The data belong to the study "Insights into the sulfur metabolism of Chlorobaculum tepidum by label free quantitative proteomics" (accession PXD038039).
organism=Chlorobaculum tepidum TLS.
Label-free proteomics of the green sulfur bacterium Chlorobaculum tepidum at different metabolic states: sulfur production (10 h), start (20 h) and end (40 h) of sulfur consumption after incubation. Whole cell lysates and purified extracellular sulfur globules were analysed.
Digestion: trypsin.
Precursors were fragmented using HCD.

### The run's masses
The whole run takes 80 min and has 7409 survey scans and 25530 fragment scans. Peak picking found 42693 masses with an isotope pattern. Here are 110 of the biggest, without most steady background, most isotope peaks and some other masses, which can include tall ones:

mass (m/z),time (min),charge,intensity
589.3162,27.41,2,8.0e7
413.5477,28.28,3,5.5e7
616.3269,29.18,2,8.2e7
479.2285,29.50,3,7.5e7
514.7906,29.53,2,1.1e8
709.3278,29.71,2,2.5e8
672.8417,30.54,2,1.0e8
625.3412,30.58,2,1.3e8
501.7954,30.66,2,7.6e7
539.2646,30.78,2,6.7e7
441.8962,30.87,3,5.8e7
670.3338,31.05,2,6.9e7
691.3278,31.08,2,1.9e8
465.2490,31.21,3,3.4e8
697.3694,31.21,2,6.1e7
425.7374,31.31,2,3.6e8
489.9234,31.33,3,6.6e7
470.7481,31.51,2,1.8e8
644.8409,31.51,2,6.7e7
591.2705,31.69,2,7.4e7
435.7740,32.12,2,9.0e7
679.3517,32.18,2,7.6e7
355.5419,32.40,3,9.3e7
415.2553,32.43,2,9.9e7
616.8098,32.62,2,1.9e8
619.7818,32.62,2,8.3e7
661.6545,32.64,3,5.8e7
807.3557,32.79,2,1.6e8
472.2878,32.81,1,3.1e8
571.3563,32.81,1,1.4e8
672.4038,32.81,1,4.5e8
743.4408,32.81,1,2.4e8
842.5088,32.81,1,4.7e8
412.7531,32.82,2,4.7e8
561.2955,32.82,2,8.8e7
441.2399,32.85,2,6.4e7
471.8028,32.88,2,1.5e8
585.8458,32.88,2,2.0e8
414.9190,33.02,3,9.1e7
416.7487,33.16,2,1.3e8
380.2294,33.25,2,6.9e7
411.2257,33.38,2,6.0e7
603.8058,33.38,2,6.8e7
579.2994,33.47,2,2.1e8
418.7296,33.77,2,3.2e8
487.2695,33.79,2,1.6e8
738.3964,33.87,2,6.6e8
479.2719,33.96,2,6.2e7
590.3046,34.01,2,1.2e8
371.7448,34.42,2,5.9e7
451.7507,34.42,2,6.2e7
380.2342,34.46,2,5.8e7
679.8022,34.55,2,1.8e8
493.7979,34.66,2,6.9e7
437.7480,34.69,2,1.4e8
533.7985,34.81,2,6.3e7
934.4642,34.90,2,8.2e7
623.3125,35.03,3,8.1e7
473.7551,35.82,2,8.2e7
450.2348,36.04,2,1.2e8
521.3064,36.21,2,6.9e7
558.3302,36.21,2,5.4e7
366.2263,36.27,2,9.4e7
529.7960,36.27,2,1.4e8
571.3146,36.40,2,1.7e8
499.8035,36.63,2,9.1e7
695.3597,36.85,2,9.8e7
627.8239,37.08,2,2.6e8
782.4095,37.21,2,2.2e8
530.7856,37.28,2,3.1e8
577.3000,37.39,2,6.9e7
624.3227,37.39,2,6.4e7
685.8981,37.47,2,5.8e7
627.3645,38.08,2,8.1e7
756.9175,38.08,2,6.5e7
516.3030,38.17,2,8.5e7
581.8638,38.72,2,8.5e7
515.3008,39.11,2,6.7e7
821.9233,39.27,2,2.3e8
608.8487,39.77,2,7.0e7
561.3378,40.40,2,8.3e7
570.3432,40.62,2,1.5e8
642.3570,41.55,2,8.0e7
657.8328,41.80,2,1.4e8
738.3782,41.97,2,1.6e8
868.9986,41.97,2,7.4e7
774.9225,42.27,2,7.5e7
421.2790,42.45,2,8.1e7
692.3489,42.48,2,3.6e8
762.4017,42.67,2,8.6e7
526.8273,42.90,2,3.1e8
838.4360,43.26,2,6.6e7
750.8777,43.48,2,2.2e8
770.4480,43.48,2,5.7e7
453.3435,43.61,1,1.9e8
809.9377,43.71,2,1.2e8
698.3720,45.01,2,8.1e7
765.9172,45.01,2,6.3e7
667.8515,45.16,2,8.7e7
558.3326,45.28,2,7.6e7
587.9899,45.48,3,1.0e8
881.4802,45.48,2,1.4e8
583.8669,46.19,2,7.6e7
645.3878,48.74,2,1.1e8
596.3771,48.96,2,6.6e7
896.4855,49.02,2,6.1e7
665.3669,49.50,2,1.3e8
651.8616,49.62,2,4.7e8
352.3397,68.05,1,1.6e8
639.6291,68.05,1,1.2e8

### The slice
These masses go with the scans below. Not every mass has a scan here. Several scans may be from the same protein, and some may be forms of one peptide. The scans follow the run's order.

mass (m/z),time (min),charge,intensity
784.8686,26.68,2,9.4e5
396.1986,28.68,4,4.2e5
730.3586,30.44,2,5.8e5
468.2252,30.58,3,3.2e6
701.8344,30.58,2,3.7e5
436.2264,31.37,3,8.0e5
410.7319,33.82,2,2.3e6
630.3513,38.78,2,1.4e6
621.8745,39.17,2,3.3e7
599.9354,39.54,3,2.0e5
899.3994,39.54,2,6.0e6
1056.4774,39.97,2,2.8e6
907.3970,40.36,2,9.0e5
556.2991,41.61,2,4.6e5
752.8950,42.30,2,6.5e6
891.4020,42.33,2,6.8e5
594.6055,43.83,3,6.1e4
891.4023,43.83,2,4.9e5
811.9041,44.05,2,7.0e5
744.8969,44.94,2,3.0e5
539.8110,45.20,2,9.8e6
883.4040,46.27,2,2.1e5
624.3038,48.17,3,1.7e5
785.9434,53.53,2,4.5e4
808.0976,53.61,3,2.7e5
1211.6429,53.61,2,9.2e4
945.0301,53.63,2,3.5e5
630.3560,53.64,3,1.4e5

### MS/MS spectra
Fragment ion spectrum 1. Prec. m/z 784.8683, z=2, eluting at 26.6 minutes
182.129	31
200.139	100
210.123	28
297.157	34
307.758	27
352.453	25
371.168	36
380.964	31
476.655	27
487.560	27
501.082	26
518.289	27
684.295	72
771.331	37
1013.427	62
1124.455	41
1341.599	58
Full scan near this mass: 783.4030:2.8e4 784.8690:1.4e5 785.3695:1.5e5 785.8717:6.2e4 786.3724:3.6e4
Peak labels:
a2: 200.139
b2-18: 210.123
b3-18: 297.157
y4: 371.168
y7: 684.295
y8: 771.331
y10: 1013.427
y11-17: 1124.455
y13: 1341.599
Match: QVSLQNQSPSEHAGS, probable, 90%
Protein: GTPase Obg (obg, Q8KAF0)

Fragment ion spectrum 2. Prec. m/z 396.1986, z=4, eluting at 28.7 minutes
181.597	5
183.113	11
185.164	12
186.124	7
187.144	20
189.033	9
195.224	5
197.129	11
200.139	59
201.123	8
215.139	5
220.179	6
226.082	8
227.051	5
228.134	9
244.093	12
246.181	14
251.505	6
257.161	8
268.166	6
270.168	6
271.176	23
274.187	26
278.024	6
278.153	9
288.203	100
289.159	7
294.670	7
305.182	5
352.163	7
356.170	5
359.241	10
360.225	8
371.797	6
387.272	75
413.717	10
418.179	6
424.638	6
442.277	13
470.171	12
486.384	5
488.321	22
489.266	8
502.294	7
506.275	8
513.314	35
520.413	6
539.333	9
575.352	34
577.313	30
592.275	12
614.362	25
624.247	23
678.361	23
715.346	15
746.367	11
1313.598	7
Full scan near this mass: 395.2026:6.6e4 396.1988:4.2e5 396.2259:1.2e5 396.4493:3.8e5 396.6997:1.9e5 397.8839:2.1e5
Peak labels: no ion series assigned
Match: none found

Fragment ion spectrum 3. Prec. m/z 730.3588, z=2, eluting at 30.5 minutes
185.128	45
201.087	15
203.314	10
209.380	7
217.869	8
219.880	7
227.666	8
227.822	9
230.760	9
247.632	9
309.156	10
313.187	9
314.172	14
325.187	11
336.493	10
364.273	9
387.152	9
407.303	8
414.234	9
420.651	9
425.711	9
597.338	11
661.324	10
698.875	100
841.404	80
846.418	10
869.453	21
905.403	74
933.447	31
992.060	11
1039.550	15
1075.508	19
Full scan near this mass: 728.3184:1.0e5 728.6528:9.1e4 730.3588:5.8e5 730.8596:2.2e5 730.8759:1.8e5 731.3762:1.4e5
Peak labels:
b2: 185.128
b3: 314.172
internal AGEE: 387.152
y8-64: 841.404
y8: 905.403
y10: 1075.508
Match: LAEAGLPM[Oxidation]QAGEEK, probable, 90%
Protein: DNA ligase (ligA, Q8KF74)

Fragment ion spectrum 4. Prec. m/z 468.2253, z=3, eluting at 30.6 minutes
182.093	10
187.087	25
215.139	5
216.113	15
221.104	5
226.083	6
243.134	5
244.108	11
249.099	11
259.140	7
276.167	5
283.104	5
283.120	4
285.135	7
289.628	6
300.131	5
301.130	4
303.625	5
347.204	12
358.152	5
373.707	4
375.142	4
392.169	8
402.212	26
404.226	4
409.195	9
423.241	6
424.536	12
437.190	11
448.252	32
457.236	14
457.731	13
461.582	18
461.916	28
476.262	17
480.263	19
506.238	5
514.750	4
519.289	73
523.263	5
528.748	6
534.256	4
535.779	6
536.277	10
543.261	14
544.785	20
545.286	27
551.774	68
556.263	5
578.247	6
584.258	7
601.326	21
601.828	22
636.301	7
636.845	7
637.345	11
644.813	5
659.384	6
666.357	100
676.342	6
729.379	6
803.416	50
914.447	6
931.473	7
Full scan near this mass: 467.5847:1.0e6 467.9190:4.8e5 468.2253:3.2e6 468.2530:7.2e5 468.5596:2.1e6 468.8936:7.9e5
Peak labels:
y4-17^2: 216.113
internal GW: 244.108
y2-17: 259.140
y2: 276.167
b3-18: 283.120
internal HF: 285.135
internal GNQ: 300.131
b3: 301.130
y3: 347.204
b4: 358.152
y7^2: 402.212
internal GNQH: 437.190
y4: 448.252
y8-18^2: 457.236
y8-17^2: 457.731
y9-17^2: 514.750
y5: 519.289
y9^2: 523.263
y10-17^2: 543.261
y10^2: 551.774
y11-17^2: 636.301
y11^2: 644.813
y6: 666.357
y7: 803.416
y8-17: 914.447
y8: 931.473
Match: GGWGNQHFATATR, secure, 99%
Protein: GTPase Obg (obg, Q8KAF0)

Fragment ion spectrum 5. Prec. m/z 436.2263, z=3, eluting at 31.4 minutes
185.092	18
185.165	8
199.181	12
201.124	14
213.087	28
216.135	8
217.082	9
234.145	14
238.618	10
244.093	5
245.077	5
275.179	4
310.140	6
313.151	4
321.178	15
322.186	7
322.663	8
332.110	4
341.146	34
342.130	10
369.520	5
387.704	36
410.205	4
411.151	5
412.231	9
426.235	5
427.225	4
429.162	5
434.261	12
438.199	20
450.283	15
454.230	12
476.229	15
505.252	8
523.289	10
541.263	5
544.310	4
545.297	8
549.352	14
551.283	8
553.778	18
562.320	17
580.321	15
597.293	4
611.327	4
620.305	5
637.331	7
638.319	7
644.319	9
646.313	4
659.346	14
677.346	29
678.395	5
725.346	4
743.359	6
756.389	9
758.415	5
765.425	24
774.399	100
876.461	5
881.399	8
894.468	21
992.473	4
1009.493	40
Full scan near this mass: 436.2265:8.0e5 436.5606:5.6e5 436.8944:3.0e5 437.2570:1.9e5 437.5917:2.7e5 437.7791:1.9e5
Peak labels:
b2: 201.124
y4^2: 275.179
internal DES: 332.110
internal PDE: 342.130
y9^3: 369.520
internal SPDE: 429.162
y3: 450.283
y8^2: 505.252
y4: 549.352
y9^2: 553.778
y10^2: 597.293
y5: 678.395
y6: 765.425
y7-18: 876.461
y7: 894.468
y8-17: 992.473
y8: 1009.493
Match: LSPDESEVFRK, secure, 99%
Protein: Adenosylcobinamide amidohydrolase (CT0414, Q8KFB3)

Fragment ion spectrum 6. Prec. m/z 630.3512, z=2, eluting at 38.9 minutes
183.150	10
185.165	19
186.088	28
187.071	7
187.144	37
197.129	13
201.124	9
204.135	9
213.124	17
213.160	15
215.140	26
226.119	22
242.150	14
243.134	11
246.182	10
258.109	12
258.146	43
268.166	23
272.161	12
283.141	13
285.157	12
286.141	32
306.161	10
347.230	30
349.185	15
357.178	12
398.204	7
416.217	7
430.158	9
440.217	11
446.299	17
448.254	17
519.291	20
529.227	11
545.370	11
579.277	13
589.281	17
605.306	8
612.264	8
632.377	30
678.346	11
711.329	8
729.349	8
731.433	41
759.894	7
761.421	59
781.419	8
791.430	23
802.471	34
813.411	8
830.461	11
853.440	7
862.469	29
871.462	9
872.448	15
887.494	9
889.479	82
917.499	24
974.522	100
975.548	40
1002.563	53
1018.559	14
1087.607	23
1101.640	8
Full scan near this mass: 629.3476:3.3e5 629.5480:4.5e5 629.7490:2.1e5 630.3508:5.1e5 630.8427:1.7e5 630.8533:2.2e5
Peak labels:
b3: 258.146
y3: 349.185
y4: 448.254
y5: 519.291
y6: 632.377
y7: 761.421
y8-18: 871.462
y8-17: 872.448
y8: 889.479
y9: 1002.563
y10: 1101.640
Match: SAVLQELAVSSR, secure, 99%
Protein: Adenosylcobinamide amidohydrolase (CT0414, Q8KFB3)

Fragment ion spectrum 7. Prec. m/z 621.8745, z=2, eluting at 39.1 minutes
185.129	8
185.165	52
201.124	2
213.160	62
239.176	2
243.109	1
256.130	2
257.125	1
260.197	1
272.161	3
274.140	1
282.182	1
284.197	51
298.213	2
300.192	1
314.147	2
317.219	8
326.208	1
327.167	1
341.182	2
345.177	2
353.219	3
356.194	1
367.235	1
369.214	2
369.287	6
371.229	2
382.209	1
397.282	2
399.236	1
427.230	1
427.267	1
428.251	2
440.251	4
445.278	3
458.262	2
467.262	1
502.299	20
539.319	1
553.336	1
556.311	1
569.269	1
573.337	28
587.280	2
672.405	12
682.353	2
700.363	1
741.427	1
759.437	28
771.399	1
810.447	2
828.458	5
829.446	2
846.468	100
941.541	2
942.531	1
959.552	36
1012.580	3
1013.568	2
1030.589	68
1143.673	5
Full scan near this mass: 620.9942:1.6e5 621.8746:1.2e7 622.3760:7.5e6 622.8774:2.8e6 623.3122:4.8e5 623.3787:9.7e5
Peak labels:
internal LA: 185.129
a2: 185.165
internal IS: 201.124
b2: 213.160
internal GQG: 243.109
internal SSV-18: 256.130
internal AGQ: 257.125
y2: 260.197
internal AIS: 272.161
internal SSV: 274.140
b3: 284.197
internal LAI: 298.213
y3-17: 300.192
internal AGQG: 314.147
y3: 317.219
internal SSVA: 345.177
internal VAGQ: 356.194
a4: 369.287
b4: 397.282
y4-18: 427.267
y4-17: 428.251
y4: 445.278
y5: 502.299
b6-18: 553.336
y6-17: 556.311
y6: 573.337
y7: 672.405
y8-18: 741.427
y8: 759.437
y9-18: 828.458
y9-17: 829.446
y9: 846.468
y10-18: 941.541
y10-17: 942.531
y10: 959.552
y11-18: 1012.580
y11-17: 1013.568
y11: 1030.589
y12: 1143.673
Match: VLAISSVAGQGLK, secure, 99%
Protein: GTPase Obg (obg, Q8KAF0)

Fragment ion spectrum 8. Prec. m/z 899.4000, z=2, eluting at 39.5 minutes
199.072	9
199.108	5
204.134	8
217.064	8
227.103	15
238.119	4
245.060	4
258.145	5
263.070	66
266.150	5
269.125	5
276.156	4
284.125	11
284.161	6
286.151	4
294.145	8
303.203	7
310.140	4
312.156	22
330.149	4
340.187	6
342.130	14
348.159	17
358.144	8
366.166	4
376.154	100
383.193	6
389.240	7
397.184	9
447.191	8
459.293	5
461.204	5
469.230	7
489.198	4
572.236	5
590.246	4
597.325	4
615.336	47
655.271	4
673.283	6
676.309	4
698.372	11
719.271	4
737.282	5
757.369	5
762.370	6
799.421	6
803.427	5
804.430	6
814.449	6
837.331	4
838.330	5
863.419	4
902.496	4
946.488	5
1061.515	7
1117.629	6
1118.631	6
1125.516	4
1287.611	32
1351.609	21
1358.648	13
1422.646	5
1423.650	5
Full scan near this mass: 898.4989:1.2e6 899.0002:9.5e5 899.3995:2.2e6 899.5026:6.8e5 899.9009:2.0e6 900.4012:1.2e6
Peak labels:
b2-64: 199.072
internal PE-28: 199.108
internal PE: 227.103
b2-18: 245.060
y2-18: 258.145
b2: 263.070
y2: 276.156
b3-64: 312.156
internal PEL: 340.187
internal PED: 342.130
a3: 348.159
b3-18: 358.144
b3: 376.154
b4-64: 383.193
y3: 389.240
b4: 447.191
internal PELE: 469.230
internal PEDF: 489.198
internal PEDFT: 590.246
y5-18: 597.325
y5: 615.336
b6-18: 655.271
b6: 673.283
y11^2: 676.309
y6-64: 698.372
internal PEDFTM[Oxidation]: 737.282
y6: 762.370
y7-64: 799.421
y7: 863.419
y8-64: 946.488
y9-64: 1061.515
y9: 1125.516
y11-64: 1287.611
y11: 1351.609
y12-64: 1358.648
y12: 1422.646
y12 iso1: 1423.650
Match: M[Oxidation]DIAPEDFTM[Oxidation]PELEK, secure, 99%
Protein: GTPase Obg (obg, Q8KAF0)
Apparently also in the isolation window: VAPGNQLTLVTQDGVVGK [z=2] - y2 204.134, y3 303.203, y5 459.293, y8 803.427, y9 902.496

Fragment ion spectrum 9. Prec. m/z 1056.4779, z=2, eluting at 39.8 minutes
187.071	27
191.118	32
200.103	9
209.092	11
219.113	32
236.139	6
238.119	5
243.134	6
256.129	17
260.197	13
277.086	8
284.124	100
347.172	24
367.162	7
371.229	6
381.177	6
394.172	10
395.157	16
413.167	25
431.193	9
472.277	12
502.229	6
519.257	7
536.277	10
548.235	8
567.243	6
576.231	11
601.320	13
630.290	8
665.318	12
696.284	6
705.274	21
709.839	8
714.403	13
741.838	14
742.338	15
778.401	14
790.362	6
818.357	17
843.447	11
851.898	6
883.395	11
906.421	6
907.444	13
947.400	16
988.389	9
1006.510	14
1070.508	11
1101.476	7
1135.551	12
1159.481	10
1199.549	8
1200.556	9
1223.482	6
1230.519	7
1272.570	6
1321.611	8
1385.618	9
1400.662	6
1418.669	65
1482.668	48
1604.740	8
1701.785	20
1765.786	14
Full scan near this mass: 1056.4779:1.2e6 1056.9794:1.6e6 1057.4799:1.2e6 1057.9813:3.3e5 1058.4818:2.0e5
Peak labels:
a2: 191.118
b2: 219.113
y2: 260.197
internal PGE: 284.124
b3: 347.172
y3-18: 371.229
internal PGEP: 381.177
internal EPGE: 413.167
y4-64: 472.277
y4: 536.277
internal PGEPGE: 567.243
internal PGEEY: 576.231
y5-64: 601.320
b6: 630.290
y5: 665.318
internal PGEEYE: 705.274
y12-64^2: 709.839
y6-64: 714.403
y12^2: 741.838
y12^2 iso1: 742.338
y6: 778.401
y7-64: 843.447
y15^2: 883.395
y7: 907.444
y8-64: 1006.510
y8: 1070.508
y9-64: 1135.551
y9: 1199.549
y9 iso1: 1200.556
y11-64: 1321.611
y11: 1385.618
y12-64: 1418.669
y12: 1482.668
y14-64: 1604.740
y15-64: 1701.785
y15: 1765.786
Match: FAQPGEPGEEYELEM[Oxidation]ELK, secure, 99%
Protein: GTPase Obg (obg, Q8KAF0)

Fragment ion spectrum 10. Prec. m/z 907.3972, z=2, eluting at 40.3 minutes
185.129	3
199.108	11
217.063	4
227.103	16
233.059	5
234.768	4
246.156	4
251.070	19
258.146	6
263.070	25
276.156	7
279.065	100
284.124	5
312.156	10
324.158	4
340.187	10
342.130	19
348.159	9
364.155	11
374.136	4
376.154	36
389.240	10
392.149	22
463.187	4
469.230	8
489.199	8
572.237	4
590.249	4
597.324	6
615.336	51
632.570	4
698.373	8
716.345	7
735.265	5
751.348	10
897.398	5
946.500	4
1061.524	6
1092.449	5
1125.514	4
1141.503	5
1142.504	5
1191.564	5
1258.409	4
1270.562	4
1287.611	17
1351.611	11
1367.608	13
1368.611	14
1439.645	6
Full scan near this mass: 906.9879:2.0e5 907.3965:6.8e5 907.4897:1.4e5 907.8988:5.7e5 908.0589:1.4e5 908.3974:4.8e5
Against scan 8, this peptide measures about 15.99 Da heavier. Recurring here: scan 8's b2, b3, y2, y3 and y5. Moved by the same mass: that scan's y9 to 1141.503, y11 to 1367.608.
Peak labels:
y2-18: 258.146
b2: 263.070
y2: 276.156
b3-64: 312.156
internal PEL: 340.187
internal PED: 342.130
a3: 348.159
internal EDF-18: 374.136
b3: 376.154
y3: 389.240
internal EDF: 392.149
internal PELE: 469.230
internal PEDF: 489.199
internal PEDFT: 590.249
y5-18: 597.324
y5: 615.336
y9: 1141.503
y9 iso1: 1142.504
y10: 1270.562
y11: 1367.608
y11 iso1: 1368.611
Match: M[Oxidation]DIAPEDFTM[Dioxidation]PELEK, probable, 85%
Protein: GTPase Obg (obg, Q8KAF0)

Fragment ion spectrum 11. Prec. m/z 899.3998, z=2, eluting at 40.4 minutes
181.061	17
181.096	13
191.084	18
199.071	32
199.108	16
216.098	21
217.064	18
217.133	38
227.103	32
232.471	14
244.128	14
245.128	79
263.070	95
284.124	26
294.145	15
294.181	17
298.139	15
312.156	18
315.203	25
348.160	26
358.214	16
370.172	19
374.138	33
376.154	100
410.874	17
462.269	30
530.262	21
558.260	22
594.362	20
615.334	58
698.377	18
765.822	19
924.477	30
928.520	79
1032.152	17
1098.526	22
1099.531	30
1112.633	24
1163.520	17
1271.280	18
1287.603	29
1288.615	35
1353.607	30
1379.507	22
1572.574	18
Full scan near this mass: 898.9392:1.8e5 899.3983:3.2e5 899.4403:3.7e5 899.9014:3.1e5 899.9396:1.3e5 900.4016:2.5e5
The same precursor as scan 8. Recurring here: that scan's b2, b3 and y5.
Peak labels:
b2-64: 199.071
b2: 263.070
internal APE: 298.139
b3-64: 312.156
a3: 348.160
internal M[Oxidation]PE: 374.138
b3: 376.154
y5: 615.334
y11-64: 1287.603
y11-64 iso1: 1288.615
Match: M[Oxidation]DIAPEDFTM[Oxidation]PELEK, uncertain, 60%
Protein: GTPase Obg (obg, Q8KAF0), if the peptide is right

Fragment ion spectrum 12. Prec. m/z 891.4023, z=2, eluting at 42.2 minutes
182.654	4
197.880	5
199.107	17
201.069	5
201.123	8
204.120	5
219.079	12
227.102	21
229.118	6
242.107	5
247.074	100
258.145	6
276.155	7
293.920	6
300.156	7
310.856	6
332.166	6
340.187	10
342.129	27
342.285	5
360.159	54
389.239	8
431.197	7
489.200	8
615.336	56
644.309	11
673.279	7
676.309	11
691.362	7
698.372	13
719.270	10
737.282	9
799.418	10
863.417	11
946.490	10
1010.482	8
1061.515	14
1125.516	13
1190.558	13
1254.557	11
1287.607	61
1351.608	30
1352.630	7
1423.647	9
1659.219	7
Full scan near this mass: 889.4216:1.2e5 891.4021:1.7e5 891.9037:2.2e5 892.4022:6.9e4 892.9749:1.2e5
Against scan 8, this peptide measures about 16.00 Da lighter. Recurring here: scan 8's y2, y3, y5, y7, y9, y11 and y11^2. Moved by the same mass: scan 8's b2 to 247.074, b3 to 360.159, b4 to 431.197.
Peak labels:
internal PE-28: 199.107
internal DI-28: 201.123
a2: 219.079
internal PE: 227.102
internal DI: 229.118
b2: 247.074
y2-18: 258.145
y2: 276.155
internal DIA: 300.156
a3: 332.166
internal PEL: 340.187
internal PED: 342.129
b3: 360.159
y3: 389.239
b4: 431.197
internal PEDF: 489.200
y5: 615.336
y11-64^2: 644.309
y11^2: 676.309
y6-64: 698.372
internal PEDFTM[Oxidation]: 737.282
y7-64: 799.418
y7: 863.417
y8-64: 946.490
y8: 1010.482
y9-64: 1061.515
y9: 1125.516
y10-64: 1190.558
y10: 1254.557
y11-64: 1287.607
y11: 1351.608
Match: MDIAPEDFTM[Oxidation]PELEK, secure, 99%
Protein: GTPase Obg (obg, Q8KAF0)

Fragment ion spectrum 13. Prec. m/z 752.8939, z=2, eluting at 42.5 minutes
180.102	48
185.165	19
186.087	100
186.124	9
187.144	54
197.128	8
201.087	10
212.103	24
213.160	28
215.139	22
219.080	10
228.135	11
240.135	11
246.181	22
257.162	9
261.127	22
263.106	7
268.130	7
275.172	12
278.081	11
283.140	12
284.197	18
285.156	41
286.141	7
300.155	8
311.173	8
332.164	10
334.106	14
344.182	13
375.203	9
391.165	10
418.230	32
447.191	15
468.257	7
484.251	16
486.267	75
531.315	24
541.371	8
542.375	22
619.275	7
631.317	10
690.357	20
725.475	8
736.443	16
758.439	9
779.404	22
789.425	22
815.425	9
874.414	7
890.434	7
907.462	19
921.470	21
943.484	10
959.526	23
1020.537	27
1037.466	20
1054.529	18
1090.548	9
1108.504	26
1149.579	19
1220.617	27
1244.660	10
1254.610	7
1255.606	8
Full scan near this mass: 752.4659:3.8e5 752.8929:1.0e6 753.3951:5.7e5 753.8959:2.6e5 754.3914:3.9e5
Peak labels:
y2-18: 186.124
b2-64: 197.128
y3-18: 257.162
b2: 261.127
y3: 275.172
b3: 332.164
b4: 447.191
y5: 486.267
y7: 690.357
y8: 789.425
b8: 815.425
y10: 959.526
y13: 1244.660
Match: LM[Oxidation]ADVGLVGFPNAGK, secure, 99%
Protein: GTPase Obg (obg, Q8KAF0)
Apparently also in the isolation window: VLAIAYNEFPPDR [z=2] - b2 213.160, b3 284.197, y4 484.251, y5 631.317, y8 1037.466, y9 1108.504

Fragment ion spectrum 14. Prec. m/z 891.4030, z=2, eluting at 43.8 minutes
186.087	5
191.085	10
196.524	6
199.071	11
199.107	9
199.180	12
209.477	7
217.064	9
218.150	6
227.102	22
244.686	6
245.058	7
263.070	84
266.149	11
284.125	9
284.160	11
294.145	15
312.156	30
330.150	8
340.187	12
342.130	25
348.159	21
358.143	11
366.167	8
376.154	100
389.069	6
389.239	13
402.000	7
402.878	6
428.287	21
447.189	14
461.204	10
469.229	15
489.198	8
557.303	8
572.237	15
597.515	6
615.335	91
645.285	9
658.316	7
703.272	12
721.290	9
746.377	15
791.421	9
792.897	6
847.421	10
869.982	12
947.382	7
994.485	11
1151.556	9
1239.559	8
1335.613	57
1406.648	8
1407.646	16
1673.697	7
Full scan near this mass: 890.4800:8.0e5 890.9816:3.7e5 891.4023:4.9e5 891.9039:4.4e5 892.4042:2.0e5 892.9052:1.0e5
Compared with scan 8, this peptide measures about 15.99 Da lighter. Shared peaks include that scan's b2, b3, b4, y3 and y5. Shifted by that mass: that scan's y6 to 746.377, y7 to 847.421, y11 to 1335.613, y12 to 1406.648.
Peak labels:
b2-64: 199.071
internal PE-28: 199.107
internal PE: 227.102
b2-18: 245.058
b2: 263.070
b3-64: 312.156
internal TMP: 330.150
internal PEL: 340.187
internal PED: 342.130
a3: 348.159
b3-18: 358.143
b3: 376.154
y3: 389.239
b4: 447.189
internal PELE: 469.229
internal PEDF: 489.198
y5: 615.335
internal PEDFTM: 721.290
y6: 746.377
y7: 847.421
y8: 994.485
y11: 1335.613
y12: 1406.648
Match: M[Oxidation]DIAPEDFTMPELEK, secure, 99%
Protein: GTPase Obg (obg, Q8KAF0)

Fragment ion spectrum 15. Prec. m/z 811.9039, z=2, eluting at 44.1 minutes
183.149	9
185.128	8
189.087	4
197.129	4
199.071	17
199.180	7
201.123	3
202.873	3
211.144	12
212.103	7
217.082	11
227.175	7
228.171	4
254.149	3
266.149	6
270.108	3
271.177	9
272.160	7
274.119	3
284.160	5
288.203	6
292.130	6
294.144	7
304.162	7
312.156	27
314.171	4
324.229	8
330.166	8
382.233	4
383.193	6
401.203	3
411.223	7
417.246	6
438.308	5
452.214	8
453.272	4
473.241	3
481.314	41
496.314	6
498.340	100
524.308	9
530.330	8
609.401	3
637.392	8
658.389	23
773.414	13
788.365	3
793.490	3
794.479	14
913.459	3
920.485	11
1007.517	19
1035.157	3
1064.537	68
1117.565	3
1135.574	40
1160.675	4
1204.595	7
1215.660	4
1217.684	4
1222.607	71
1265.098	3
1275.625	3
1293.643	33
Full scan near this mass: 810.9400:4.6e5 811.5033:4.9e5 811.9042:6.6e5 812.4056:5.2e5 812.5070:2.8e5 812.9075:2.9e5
Peak labels:
internal LA: 185.128
a2: 189.087
b2-18: 199.071
internal LL-28: 199.180
internal SL: 201.123
b2: 217.082
internal LL: 227.175
internal SLA-18: 254.149
internal SLA: 272.160
internal GSF-18: 274.119
internal GSF: 292.130
y2: 304.162
b3-18: 312.156
b3: 330.166
b4-18: 383.193
b4: 401.203
y3: 417.246
y4: 530.330
y5: 658.389
y6: 773.414
y7: 920.485
y8: 1007.517
y9: 1064.537
y10-18: 1117.565
y10: 1135.574
y11-18: 1204.595
y11: 1222.607
y12-18: 1275.625
y12: 1293.643
Match: ESLASAGSFDQLLER, secure, 99%
Protein: Hydrolase, haloacid dehalogenase-like family (CT1315, Q8KCU5)

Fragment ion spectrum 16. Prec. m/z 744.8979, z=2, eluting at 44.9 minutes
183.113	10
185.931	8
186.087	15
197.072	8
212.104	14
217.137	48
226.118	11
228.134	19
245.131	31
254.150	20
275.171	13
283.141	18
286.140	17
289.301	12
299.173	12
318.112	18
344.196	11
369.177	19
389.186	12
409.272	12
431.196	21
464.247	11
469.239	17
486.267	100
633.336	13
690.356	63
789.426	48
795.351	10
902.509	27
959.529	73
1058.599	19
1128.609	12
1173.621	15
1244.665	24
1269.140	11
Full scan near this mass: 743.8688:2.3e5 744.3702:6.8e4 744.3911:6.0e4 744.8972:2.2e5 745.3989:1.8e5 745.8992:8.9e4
Against scan 13, this peptide measures about 15.99 Da lighter. The peaks in common include that scan's y3, y5, y7, y8, y10 and y13. Shifted by that mass: scan 13's b2 to 245.131, b4 to 431.196.
Peak labels:
internal NA: 186.087
internal PN: 212.104
a2: 217.137
b2: 245.131
y3: 275.171
internal PNA: 283.141
internal ADV: 286.140
internal MAD: 318.112
b4: 431.196
y5-17: 469.239
y5: 486.267
y6: 633.336
y7: 690.356
y8: 789.426
y9: 902.509
y10: 959.529
y11: 1058.599
y12: 1173.621
y13: 1244.665
Match: LMADVGLVGFPNAGK, secure, 99%
Protein: GTPase Obg (obg, Q8KAF0)

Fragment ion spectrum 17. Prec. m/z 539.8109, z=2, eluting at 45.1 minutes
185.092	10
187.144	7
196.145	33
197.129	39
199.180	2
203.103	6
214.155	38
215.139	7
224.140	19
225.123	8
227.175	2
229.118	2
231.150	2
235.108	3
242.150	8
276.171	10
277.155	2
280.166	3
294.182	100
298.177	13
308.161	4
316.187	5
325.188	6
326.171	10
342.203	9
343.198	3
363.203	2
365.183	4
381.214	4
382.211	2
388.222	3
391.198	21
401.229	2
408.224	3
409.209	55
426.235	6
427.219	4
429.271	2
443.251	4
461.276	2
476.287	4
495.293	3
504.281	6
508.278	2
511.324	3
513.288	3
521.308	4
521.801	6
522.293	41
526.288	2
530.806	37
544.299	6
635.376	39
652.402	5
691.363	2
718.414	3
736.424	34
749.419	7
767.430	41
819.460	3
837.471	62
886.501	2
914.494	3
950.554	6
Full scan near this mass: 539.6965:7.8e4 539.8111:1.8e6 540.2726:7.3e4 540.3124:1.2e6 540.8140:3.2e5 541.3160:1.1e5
Peak labels:
internal TT-18: 185.092
internal LT-28: 187.144
internal LT-18: 197.129
internal LL-28: 199.180
internal TT: 203.103
a2: 214.155
internal LT: 215.139
b2-18: 224.140
b2-17: 225.123
internal LL: 227.175
internal LD: 229.118
b2: 242.150
y2-18: 276.171
y2-17: 277.155
y2: 294.182
internal LTT-18: 298.177
internal LTT: 316.187
b3-18: 325.188
b3-17: 326.171
internal LLD: 342.203
b3: 343.198
y3-18: 391.198
y3: 409.209
b4-18: 426.235
b4-17: 427.219
internal LTTL: 429.271
internal TLLD: 443.251
y4-18: 504.281
y4: 522.293
p-18^2: 530.806
y5: 635.376
b6-18: 652.402
y6-18: 718.414
y6: 736.424
b7-18: 767.430
y7-18: 819.460
y7: 837.471
b8-18: 914.494
y8: 950.554
Match: QLTTLLDFK, secure, 99%
Protein: GTPase Obg (obg, Q8KAF0)

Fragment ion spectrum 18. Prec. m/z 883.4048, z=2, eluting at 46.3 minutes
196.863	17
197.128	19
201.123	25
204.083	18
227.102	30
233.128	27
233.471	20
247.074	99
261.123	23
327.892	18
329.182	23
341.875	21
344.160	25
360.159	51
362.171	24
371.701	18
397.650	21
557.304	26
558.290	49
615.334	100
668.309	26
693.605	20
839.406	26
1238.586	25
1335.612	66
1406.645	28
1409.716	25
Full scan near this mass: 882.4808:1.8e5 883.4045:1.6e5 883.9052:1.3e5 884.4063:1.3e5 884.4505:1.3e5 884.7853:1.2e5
Against scan 12, this peptide measures about 15.99 Da lighter. The peaks in common include scan 12's b2, b3 and y5. Shifted by that mass, divided by the ion's charge: that scan's y11 to 1335.612, y11^2 to 668.309.
Peak labels:
internal PE: 227.102
b2: 247.074
b3: 360.159
y5: 615.334
y11^2: 668.309
y11: 1335.612
y12: 1406.645
Match: MDIAPEDFTMPELEK, probable, 90%
Protein: GTPase Obg (obg, Q8KAF0)

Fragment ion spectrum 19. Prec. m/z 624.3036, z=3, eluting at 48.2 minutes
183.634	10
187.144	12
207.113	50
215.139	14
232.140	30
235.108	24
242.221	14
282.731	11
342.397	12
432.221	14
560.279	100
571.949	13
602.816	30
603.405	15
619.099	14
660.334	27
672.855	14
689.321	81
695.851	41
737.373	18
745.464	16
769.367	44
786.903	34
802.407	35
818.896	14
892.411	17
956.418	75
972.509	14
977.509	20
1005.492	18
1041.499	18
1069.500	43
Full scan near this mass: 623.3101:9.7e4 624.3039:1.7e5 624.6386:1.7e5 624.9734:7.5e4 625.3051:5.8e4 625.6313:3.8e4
Peak labels:
a2: 207.113
y2: 232.140
b2: 235.108
y4: 432.221
y6: 560.279
y13^2: 660.334
y7: 689.321
y14^2: 695.851
y15-64^2: 737.373
y15^2: 769.367
y16-64^2: 786.903
y8: 802.407
y16^2: 818.896
b9: 956.418
y10: 972.509
a10: 1041.499
b10: 1069.500
Match: SFVM[Oxidation]ADIPGIIEGAAEGR with a sodium ion in place of a proton (+21.982 Da); the site is not settled, favoured, 75%; else SFVMADIP[Oxidation]GIIEGAAEGR with a sodium ion in place of a proton (+21.982 Da); the site is not settled, outside chance, 15%
Protein: GTPase Obg (obg, Q8KAF0)

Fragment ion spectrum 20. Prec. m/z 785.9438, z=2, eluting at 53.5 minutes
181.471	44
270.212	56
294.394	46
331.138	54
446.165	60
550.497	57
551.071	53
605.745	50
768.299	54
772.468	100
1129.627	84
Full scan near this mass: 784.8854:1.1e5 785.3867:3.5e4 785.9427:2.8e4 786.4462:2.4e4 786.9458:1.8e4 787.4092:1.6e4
Peak labels:
y8: 772.468
y11: 1129.627
Match: LAGSLDELSAAIAALR, uncertain, 60%
Protein: Nuclease SbcCD subunit D (sbcD, Q8KDA6), if the peptide is right

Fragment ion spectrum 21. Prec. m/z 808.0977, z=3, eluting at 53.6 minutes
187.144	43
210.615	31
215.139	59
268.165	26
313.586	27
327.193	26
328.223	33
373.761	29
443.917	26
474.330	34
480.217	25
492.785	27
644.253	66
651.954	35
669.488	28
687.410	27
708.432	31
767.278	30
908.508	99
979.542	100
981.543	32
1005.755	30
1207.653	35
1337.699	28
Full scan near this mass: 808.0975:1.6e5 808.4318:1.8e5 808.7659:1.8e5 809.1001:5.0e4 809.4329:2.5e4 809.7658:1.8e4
Peak labels:
y3^2: 187.144
b2: 215.139
b3: 328.223
y4: 474.330
internal PSNTED: 644.253
b6: 687.410
y6: 708.432
y8: 908.508
y9: 979.542
y11: 1207.653
Match: TLLIM[Oxidation]VPSNTEDIAAEYATLLK, probable, 90%
Protein: GTPase Obg (obg, Q8KAF0)

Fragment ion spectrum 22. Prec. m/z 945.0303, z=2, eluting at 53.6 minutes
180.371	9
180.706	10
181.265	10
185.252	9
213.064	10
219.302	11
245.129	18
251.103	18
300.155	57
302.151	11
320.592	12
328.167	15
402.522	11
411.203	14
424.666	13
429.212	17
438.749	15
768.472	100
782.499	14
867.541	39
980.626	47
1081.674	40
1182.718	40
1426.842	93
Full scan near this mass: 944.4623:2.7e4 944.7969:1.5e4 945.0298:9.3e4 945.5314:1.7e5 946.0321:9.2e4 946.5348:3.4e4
Peak labels:
internal PF: 245.129
b3: 300.155
y7: 768.472
y8: 867.541
y9: 980.626
y10: 1081.674
y11: 1182.718
y13: 1426.842
Match: IADYPFTTLVPNLGIVR, probable, 90%
Protein: GTPase Obg (obg, Q8KAF0)

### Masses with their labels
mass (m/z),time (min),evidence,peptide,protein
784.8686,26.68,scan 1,QVSLQNQSPSEHAGS,obg
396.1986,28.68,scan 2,unknown,-
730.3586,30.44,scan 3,LAEAGLPM[Oxidation]QAGEEK,ligA
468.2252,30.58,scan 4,GGWGNQHFATATR,obg
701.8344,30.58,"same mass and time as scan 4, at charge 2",GGWGNQHFATATR,obg
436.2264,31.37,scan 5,LSPDESEVFRK,Adenosylcobinamide amidohydrolase (Q8KFB3)
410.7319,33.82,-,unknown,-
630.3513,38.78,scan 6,SAVLQELAVSSR,Adenosylcobinamide amidohydrolase (Q8KFB3)
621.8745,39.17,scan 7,VLAISSVAGQGLK,obg
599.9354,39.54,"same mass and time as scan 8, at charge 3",M[Oxidation]DIAPEDFTM[Oxidation]PELEK,obg
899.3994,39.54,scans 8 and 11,M[Oxidation]DIAPEDFTM[Oxidation]PELEK,obg
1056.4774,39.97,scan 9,FAQPGEPGEEYELEM[Oxidation]ELK,obg
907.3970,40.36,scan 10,M[Oxidation]DIAPEDFTM[Dioxidation]PELEK,obg
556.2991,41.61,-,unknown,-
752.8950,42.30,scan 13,LM[Oxidation]ADVGLVGFPNAGK,obg
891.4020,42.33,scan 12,MDIAPEDFTM[Oxidation]PELEK,obg
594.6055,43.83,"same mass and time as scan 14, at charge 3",M[Oxidation]DIAPEDFTMPELEK,obg
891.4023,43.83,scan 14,M[Oxidation]DIAPEDFTMPELEK,obg
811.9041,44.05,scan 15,ESLASAGSFDQLLER,"Hydrolase, haloacid dehalogenase-like family (Q8KCU5)"
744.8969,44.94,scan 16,LMADVGLVGFPNAGK,obg
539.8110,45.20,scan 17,QLTTLLDFK,obg
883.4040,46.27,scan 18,MDIAPEDFTMPELEK,obg
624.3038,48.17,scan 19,"SFVM[Oxidation]ADIPGIIEGAAEGR, carrying a sodium ion in place of a proton (+21.982 Da) at an undetermined site (site uncertain)",obg
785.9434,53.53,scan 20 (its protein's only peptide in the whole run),LAGSLDELSAAIAALR (uncertain),"sbcD, if the peptide is right (rests on one peptide)"
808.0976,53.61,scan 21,TLLIM[Oxidation]VPSNTEDIAAEYATLLK,obg
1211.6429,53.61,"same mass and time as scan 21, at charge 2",TLLIM[Oxidation]VPSNTEDIAAEYATLLK,obg
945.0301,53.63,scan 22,IADYPFTTLVPNLGIVR,obg
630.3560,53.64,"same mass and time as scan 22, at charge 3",IADYPFTTLVPNLGIVR,obg

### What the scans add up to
- Scans 1, 4, 7, 8, 9, 10, 12, 13, 14, 16, 17, 18, 19, 21 and 22: 10 peptides of GTPase Obg (obg, Q8KAF0). These scans cover residues 52-60, 123-135, 140-172, 186-202, 208-225, 240-261, 282-296, 300-312 and 321-335 of its 335 residues. Scan 11 may belong here too.
- Scans 5 and 6: 2 peptides of Adenosylcobinamide amidohydrolase (CT0414, Q8KFB3). These scans cover residues 178-189 and 276-286 of its 380 residues.